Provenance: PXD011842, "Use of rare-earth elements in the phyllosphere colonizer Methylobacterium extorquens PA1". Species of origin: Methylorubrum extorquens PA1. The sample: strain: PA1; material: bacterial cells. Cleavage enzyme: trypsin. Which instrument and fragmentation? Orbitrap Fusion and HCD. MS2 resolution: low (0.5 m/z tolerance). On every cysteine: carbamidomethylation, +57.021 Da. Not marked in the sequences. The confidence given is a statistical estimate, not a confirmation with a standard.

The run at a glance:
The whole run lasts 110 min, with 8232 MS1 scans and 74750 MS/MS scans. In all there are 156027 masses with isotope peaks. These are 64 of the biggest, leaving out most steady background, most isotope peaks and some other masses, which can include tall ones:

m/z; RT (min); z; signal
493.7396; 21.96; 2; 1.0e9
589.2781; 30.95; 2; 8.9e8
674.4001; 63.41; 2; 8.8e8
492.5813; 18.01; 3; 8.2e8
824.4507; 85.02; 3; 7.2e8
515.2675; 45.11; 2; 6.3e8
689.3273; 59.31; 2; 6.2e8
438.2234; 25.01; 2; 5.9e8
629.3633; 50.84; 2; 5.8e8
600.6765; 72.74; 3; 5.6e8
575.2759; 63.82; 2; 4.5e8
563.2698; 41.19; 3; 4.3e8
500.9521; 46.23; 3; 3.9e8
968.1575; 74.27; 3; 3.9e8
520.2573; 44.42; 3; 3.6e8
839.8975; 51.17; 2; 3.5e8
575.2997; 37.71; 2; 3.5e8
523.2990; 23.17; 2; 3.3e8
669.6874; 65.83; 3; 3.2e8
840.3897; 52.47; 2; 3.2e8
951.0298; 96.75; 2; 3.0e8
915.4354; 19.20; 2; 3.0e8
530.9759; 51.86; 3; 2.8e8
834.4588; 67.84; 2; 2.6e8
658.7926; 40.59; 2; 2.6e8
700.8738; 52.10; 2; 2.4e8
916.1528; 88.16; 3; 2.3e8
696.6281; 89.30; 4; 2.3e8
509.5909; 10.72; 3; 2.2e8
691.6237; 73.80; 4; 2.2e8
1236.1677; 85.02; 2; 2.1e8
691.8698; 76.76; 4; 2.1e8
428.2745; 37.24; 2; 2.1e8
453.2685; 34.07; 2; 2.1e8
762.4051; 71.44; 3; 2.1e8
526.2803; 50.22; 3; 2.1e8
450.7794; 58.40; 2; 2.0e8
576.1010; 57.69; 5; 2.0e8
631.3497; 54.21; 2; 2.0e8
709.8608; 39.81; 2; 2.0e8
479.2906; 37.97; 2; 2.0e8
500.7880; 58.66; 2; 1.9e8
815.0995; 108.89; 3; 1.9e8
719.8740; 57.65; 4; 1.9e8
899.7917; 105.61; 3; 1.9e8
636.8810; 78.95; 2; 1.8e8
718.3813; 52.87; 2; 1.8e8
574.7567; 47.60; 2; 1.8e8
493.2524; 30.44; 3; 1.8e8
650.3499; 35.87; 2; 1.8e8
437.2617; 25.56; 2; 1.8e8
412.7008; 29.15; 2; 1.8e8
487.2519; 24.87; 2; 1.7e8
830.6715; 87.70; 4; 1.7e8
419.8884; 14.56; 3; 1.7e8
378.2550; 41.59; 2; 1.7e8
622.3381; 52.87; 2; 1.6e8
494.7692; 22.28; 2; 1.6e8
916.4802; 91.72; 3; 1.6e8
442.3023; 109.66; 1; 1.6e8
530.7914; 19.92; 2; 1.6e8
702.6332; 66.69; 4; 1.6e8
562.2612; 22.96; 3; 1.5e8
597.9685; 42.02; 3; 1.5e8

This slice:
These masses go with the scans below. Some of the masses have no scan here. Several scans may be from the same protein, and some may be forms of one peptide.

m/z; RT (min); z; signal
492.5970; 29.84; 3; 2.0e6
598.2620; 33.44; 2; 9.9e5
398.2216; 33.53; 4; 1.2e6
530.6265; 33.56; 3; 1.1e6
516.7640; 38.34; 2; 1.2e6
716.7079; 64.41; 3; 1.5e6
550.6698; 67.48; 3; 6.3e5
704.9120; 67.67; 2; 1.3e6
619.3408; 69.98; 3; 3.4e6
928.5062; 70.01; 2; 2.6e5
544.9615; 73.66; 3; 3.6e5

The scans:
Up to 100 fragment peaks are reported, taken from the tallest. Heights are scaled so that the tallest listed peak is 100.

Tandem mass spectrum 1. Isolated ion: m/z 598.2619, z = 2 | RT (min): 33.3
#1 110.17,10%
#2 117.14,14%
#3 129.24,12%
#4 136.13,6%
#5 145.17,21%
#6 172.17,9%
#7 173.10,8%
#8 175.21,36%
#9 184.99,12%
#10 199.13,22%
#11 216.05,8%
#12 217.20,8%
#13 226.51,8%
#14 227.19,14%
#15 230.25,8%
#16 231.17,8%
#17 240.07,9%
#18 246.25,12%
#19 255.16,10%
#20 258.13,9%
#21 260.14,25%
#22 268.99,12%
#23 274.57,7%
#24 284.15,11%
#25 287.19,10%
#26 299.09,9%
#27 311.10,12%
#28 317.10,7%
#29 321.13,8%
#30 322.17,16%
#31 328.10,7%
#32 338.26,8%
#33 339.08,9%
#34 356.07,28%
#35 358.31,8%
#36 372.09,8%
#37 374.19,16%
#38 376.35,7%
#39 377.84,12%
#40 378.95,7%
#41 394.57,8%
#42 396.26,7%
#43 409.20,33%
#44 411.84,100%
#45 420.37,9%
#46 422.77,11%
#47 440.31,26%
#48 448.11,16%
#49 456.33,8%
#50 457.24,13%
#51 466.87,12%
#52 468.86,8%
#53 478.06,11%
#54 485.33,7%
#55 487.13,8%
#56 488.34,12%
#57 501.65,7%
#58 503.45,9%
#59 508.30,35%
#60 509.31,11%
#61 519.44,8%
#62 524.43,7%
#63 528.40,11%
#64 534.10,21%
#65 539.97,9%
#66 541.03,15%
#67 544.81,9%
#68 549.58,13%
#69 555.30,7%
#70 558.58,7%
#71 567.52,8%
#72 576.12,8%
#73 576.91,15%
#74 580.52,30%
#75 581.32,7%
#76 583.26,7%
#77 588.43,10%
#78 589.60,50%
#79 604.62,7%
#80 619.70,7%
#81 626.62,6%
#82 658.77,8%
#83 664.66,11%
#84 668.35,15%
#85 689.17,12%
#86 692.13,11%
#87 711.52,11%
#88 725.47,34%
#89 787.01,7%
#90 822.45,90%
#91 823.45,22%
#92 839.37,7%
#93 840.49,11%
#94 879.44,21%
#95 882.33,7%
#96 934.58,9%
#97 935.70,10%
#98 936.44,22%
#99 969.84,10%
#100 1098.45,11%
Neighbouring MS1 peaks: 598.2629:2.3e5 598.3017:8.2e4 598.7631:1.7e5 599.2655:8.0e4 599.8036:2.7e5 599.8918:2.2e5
Annotated peaks: y1 at 175.21, y2 at 322.17, y3 at 409.20, y4 at 508.30, y5 at 668.35, y6 at 725.47, y7 at 822.45, y7^2 at 411.84, y8 at 879.44, y8^2 at 440.31, y9 at 936.44, y9^2 at 468.86, b2 at 145.17, b3 at 260.14, b4 at 317.10, b5 at 374.19, b4-18 at 299.09, b5-18 at 356.07, a2 at 117.14, parent-18^2 at 589.60, y4 iso1 at 509.31, y7 iso1 at 823.45
Best hit: SGDGGPGCVSFR (confident)
Protein: GTPase Obg (obg, A9VYM4, Methylorubrum extorquens)

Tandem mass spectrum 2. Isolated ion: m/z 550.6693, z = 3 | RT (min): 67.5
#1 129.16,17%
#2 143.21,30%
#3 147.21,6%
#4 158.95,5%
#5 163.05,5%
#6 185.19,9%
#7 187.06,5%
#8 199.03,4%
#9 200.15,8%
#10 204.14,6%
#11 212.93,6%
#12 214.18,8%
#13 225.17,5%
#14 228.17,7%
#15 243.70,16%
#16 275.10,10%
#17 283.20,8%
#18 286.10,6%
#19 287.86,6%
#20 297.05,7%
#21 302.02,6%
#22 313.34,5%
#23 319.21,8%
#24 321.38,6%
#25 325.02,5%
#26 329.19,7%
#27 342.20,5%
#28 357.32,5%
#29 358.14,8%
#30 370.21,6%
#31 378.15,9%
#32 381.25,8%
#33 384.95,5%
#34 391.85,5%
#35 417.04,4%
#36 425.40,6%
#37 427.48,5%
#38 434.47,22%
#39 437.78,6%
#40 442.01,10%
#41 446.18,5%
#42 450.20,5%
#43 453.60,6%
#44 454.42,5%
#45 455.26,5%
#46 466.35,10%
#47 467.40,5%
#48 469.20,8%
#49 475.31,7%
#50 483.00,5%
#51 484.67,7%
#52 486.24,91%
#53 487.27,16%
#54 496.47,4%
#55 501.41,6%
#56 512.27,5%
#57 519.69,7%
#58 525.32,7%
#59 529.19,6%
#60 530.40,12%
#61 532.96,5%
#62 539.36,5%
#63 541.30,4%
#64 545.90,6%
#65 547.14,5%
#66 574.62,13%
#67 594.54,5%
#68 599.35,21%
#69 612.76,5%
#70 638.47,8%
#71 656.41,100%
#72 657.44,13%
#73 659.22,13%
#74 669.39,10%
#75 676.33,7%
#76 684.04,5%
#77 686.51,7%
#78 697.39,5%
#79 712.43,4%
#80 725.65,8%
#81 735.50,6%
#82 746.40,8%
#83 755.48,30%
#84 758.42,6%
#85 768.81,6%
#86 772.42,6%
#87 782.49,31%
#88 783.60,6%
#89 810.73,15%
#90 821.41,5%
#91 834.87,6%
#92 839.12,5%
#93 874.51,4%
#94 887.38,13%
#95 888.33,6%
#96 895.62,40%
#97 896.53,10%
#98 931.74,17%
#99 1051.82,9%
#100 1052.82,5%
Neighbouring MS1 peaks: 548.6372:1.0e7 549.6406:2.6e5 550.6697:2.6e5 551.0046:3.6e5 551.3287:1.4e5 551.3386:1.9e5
Annotated peaks: y1 at 147.21, y2 at 204.14, y3 at 275.10, y5 at 486.24, y5^2 at 243.70, y6 at 599.35, y7 at 656.41, y8 at 755.48, y8^2 at 378.15, b5 at 539.36, b8 at 782.49, b9 at 895.62, b11 at 1051.82, y1-18 at 129.16, y7-18 at 638.47, b2-17 at 225.17, a2 at 214.18, y5 iso1 at 487.27, y7 iso1 at 657.44, b8 iso1 at 783.60, b9 iso1 at 896.53, b11 iso1 at 1052.82
Best hit: LKLIADAGLVGLPNAGK (confident)
Protein: GTPase Obg (obg, A9VYM4, Methylorubrum extorquens)

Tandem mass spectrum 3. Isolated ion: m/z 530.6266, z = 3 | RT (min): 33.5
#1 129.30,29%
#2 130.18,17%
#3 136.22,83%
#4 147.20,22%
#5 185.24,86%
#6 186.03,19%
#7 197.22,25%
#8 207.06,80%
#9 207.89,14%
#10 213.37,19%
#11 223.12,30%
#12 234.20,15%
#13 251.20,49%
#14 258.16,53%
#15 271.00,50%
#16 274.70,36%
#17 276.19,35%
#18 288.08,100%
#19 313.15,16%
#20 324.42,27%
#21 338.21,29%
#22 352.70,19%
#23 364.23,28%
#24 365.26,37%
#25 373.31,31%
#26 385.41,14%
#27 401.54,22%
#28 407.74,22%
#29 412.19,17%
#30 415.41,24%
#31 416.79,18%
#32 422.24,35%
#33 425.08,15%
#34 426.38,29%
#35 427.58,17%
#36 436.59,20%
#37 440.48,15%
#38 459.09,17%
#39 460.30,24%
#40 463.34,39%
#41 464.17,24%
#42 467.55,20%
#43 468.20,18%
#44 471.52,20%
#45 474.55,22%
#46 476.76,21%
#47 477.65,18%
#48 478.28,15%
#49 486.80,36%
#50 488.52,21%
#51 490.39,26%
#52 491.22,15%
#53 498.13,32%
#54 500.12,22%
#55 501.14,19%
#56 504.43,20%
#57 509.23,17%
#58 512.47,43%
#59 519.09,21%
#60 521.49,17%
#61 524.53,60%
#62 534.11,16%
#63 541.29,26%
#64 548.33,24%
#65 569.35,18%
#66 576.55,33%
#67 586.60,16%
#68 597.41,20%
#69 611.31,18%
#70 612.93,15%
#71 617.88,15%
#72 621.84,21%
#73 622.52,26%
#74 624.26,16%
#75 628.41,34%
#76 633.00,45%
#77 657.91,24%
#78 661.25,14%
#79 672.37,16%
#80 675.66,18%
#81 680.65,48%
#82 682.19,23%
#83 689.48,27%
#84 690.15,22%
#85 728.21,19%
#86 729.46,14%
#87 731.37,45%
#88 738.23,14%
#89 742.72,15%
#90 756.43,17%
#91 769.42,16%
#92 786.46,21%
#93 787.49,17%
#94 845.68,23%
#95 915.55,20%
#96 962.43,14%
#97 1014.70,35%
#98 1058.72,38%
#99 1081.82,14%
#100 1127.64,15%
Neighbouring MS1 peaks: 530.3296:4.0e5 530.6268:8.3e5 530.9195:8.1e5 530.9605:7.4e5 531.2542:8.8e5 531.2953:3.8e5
Annotated peaks: y1 at 147.20, y4 at 412.19, y5 at 541.29, y6 at 628.41, y7^2 at 365.26, y8 at 786.46, y9 at 915.55, y10 at 1014.70, y11 at 1127.64, y12^2 at 633.00, y13^2 at 689.48, b2 at 213.37, b4 at 463.34, b5 at 576.55, b6 at 675.66, a2 at 185.24
Best hit: VLLHLVEGTSEHAGK (confident)
Protein: GTPase Obg (obg, A9VYM4, Methylorubrum extorquens)

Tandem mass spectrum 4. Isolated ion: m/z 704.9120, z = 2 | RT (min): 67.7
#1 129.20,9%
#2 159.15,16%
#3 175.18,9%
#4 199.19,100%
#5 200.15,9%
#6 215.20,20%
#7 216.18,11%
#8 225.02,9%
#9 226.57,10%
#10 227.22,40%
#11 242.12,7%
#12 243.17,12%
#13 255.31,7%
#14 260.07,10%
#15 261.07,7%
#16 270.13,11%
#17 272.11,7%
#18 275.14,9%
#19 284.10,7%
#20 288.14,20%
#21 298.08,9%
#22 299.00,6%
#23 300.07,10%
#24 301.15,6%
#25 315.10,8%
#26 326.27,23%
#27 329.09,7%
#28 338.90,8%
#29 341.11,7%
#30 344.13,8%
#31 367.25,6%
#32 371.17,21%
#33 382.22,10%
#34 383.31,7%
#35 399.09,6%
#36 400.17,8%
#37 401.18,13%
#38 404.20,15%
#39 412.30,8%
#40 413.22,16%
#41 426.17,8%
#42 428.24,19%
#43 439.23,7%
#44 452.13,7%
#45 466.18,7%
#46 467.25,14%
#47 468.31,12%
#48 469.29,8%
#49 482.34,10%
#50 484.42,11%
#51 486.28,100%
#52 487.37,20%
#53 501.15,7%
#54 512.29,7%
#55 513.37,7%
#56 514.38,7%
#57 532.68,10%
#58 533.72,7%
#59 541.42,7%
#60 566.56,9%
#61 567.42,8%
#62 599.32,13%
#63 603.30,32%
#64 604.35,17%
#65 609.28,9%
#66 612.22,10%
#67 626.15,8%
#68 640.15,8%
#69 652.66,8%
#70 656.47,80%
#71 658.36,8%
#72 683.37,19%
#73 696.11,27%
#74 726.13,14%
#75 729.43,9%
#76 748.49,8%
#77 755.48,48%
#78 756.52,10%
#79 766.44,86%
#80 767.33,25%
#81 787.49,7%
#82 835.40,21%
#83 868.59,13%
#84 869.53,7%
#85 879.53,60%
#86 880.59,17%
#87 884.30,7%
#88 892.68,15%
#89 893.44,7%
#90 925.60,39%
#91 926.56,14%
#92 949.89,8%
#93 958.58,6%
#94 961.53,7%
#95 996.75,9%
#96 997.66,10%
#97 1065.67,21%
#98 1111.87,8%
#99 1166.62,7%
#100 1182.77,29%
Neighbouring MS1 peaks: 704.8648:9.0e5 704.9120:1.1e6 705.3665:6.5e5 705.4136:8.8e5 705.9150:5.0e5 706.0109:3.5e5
Against scan 2, the neutral mass is about 241.18 Da lighter. The peaks in common include that scan's y3, y5, y6, y7 and y8. Shifted by that mass: scan 2's b8 to 541.42 (b6 here).
Annotated peaks: y3 at 275.14, y5 at 486.28, y6 at 599.32, y7 at 656.47, y8 at 755.48, y9 at 868.59, y10 at 925.60, y11 at 996.75, y13 at 1182.77, b2 at 227.22, b4 at 413.22, b5 at 484.42, b6 at 541.42, y4-18 at 371.17, a2 at 199.19, a6 at 513.37, parent-18^2 at 696.11, y5 iso1 at 487.37, y8 iso1 at 756.52, y9 iso1 at 869.53, y10 iso1 at 926.56
Best hit: LIADAGLVGLPNAGK (confident)
Protein: GTPase Obg (obg, A9VYM4, Methylorubrum extorquens)

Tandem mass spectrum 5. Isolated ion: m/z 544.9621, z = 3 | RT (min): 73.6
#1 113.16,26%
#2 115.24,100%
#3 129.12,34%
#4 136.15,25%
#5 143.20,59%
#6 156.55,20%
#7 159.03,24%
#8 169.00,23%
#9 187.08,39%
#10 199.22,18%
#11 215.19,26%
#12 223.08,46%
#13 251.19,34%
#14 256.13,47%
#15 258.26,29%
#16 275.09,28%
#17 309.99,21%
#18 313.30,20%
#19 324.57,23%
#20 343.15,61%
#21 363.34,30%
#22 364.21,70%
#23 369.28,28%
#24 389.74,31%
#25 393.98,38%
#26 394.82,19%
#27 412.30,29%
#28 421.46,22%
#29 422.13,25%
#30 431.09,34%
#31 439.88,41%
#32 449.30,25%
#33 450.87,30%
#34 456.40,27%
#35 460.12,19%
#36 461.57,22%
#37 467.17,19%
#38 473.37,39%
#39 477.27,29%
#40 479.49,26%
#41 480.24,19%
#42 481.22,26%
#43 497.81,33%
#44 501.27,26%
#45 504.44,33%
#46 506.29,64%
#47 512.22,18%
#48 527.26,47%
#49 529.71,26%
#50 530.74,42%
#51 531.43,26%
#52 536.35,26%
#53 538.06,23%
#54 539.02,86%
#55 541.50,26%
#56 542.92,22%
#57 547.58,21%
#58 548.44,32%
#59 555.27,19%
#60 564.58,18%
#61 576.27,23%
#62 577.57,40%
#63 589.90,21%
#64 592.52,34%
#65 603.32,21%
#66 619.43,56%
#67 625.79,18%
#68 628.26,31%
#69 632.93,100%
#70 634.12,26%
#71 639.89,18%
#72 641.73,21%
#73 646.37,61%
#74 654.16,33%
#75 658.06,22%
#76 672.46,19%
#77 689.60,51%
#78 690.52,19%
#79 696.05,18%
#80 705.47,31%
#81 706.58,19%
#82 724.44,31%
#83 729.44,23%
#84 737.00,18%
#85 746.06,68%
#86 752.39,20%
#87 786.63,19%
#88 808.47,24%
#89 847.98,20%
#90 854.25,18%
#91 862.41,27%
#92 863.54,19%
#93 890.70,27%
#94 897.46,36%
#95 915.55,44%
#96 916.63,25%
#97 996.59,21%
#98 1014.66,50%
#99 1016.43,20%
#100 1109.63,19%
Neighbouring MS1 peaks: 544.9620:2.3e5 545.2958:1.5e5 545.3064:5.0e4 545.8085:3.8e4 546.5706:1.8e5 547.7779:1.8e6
Against scan 3, this peptide measures about 43.01 Da heavier. Recurring here: that scan's y4, y5, y6, y8, y9, y10, y12^2 and y13^2. Shifted by that mass: scan 3's b2 to 256.13, b4 to 506.29, b5 to 619.43.
Annotated peaks: y3 at 275.09, y4 at 412.30, y5 at 541.50, y6 at 628.26, y7 at 729.44, y8 at 786.63, y8^2 at 393.98, y9 at 915.55, y10 at 1014.66, y11^2 at 564.58, y12^2 at 632.93, y13^2 at 689.60, y14^2 at 746.06, y14^3 at 497.81, b1 at 143.20, b2 at 256.13, b3 at 369.28, b4 at 506.29, b5 at 619.43, b10-18^2 at 538.06, a1 at 115.24, parent-18^3 at 539.02, y9 iso1 at 916.63
Best hit: (+43.01)-VLLHLVEGTSEHAGK (fairly confident)
Protein: GTPase Obg (obg, A9VYM4, Methylorubrum extorquens)

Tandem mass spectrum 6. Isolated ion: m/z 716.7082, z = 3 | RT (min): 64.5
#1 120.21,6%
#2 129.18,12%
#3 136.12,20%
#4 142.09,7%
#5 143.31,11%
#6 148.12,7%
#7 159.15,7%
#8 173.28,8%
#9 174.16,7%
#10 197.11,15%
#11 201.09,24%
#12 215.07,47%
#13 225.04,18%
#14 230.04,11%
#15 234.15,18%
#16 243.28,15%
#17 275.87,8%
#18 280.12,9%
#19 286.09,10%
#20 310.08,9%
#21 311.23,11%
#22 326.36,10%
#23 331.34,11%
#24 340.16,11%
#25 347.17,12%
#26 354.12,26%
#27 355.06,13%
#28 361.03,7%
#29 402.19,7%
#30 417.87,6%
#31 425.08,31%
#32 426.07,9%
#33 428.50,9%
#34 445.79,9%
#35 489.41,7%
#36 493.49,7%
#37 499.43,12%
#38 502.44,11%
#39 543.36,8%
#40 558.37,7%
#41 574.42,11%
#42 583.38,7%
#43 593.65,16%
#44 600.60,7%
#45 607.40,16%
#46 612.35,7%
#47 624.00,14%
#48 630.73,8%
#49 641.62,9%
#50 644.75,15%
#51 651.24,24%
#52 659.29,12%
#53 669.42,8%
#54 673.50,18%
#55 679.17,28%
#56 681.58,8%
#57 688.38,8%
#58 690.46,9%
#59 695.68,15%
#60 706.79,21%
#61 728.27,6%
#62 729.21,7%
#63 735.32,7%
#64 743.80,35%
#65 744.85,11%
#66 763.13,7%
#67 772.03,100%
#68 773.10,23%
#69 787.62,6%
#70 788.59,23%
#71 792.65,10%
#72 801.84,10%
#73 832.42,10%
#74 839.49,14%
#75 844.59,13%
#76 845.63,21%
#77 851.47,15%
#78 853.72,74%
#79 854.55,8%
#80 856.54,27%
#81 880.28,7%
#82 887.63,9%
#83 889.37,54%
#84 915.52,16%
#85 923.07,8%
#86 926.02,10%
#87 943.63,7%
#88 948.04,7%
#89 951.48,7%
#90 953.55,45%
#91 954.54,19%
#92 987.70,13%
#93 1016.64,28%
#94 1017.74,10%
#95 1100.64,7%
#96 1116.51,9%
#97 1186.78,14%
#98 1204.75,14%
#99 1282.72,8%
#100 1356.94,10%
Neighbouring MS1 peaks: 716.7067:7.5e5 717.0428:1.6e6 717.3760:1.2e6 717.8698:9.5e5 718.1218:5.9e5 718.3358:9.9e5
Annotated peaks: y2 at 234.15, y3 at 347.17, y8 at 856.54, y11 at 1186.78, y13 at 1356.94, y13^2 at 679.17, y14^2 at 743.80, y15^2 at 772.03, y16^2 at 853.72, y17^2 at 889.37, y18^2 at 953.55, b2 at 243.28, b13^2 at 695.68, y1-18 at 129.18, y6-18 at 612.35, y8-17 at 839.49, y12-17 at 1282.72, y15-18^2 at 763.13, b2-18 at 225.04, b3-18 at 354.12, a2 at 215.07, b4-18 or b8^2 at 425.08, imm Y at 136.12
Best hit: ELEAYGEGLSDKPEIVALSK (confident)
Protein: GTPase Obg (obg, A9VYM4, Methylorubrum extorquens)

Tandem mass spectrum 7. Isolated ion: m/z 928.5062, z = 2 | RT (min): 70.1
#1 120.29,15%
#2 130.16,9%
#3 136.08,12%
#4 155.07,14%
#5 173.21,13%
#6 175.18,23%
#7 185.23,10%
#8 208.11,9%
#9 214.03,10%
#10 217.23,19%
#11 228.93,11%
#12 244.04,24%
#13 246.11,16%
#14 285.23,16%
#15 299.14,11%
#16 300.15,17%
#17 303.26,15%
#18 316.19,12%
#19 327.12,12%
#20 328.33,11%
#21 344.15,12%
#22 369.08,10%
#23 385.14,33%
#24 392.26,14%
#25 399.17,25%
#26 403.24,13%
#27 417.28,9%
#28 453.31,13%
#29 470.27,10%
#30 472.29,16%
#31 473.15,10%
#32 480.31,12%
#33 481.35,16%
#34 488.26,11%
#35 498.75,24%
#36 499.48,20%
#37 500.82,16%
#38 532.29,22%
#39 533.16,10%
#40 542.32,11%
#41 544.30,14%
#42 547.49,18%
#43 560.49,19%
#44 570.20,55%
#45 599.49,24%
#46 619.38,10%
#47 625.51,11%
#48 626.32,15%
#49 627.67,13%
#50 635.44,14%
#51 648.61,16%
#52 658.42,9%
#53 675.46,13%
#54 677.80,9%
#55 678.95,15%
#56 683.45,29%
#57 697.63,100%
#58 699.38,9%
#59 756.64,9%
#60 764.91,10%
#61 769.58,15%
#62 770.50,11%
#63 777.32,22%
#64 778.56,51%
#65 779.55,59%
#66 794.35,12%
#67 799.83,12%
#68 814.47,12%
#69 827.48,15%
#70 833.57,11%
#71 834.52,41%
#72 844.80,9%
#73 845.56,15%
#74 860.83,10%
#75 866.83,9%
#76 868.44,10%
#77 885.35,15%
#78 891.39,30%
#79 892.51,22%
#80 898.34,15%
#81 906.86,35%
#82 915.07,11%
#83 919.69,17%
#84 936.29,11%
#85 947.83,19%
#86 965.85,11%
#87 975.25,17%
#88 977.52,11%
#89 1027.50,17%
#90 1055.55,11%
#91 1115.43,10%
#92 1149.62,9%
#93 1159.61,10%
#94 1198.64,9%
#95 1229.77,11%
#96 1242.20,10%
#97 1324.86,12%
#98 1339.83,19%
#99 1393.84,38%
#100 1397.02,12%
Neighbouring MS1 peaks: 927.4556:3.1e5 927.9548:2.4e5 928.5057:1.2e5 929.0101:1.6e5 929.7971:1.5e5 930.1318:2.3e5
Annotated peaks: y1 at 175.18, y7 at 697.63, y8 at 834.52, y9 at 947.83, y11 at 1149.62, y13 at 1393.84, b2 at 185.23, b3 at 300.15, b5 at 560.49, b10 at 1159.61, b5-18 at 542.32, b8-18 at 891.39, a5 at 532.29, parent-18^2 at 919.69, imm F at 120.29, imm Y at 136.08
Best hit: IADYPFTTLHPGLGVVR (confident)
Protein: GTPase Obg (obg, A9VYM4, Methylorubrum extorquens)

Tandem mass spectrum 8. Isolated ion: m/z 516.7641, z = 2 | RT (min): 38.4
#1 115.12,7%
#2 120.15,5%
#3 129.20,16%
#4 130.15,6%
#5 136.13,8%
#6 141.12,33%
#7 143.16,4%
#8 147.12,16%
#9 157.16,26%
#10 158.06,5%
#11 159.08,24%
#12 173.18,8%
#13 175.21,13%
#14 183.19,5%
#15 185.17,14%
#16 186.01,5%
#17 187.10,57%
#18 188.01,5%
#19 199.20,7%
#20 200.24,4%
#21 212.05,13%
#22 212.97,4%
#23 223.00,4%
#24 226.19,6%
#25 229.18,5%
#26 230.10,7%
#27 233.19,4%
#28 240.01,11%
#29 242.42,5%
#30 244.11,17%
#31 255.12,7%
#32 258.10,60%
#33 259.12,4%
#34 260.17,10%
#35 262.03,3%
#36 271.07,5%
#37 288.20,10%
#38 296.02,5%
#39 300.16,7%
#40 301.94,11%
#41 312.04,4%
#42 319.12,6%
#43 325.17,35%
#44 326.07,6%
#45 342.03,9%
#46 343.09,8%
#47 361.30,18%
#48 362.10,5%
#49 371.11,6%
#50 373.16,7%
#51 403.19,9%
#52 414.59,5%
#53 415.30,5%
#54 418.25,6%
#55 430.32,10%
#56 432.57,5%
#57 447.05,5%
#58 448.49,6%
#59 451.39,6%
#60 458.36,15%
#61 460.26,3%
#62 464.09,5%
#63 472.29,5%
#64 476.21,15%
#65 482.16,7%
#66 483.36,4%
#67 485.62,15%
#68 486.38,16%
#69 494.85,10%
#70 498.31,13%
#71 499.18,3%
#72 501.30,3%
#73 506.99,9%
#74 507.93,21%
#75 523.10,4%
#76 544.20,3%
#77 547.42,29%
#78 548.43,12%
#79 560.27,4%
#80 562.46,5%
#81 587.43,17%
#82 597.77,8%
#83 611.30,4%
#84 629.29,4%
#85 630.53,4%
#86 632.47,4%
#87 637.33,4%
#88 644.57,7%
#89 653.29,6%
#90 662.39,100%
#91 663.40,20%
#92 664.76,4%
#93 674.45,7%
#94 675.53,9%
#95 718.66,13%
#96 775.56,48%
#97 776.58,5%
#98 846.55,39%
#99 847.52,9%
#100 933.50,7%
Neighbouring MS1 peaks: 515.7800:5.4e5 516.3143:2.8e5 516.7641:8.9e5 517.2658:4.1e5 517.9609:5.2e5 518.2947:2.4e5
Annotated peaks: y1 at 147.12, y2 at 260.17, y3 at 361.30, y4 at 476.21, y5 at 547.42, y6 at 662.39, y7 at 775.56, y8 at 846.55, b2 at 187.10, b3 at 258.10, b4 at 371.11, b5 at 486.38, y1-18 at 129.20, b3-18 at 240.01, a2 at 159.08, a3 at 230.10, y4-18 or a5 at 458.36, parent-18^2 at 507.93, y5 iso1 at 548.43, y6 iso1 at 663.40, y7 iso1 at 776.58, y8 iso1 at 847.52
Best hit: ADALDADTLK (confident)
Protein: GTPase Obg (obg, A9VYM4, Methylorubrum extorquens)

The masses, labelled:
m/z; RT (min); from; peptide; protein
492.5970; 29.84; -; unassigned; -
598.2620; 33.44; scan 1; SGDGGPGCVSFR; obg
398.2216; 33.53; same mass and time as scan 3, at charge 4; VLLHLVEGTSEHAGK; obg
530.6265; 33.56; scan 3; VLLHLVEGTSEHAGK; obg
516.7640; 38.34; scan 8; ADALDADTLK; obg
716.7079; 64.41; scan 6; ELEAYGEGLSDKPEIVALSK; obg
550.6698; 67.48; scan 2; LKLIADAGLVGLPNAGK; obg
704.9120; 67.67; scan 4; LIADAGLVGLPNAGK; obg
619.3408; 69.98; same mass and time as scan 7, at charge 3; IADYPFTTLHPGLGVVR; obg
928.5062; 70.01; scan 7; IADYPFTTLHPGLGVVR; obg
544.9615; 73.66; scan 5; (+43.01)-VLLHLVEGTSEHAGK; obg

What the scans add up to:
- Scans 1, 2, 3, 4, 5, 6, 7 and 8: 7 peptides of GTPase Obg (obg, A9VYM4, Methylorubrum extorquens). These scans cover residues 13-24, 156-172, 186-202, 239-253 and 261-290 of its 344 residues.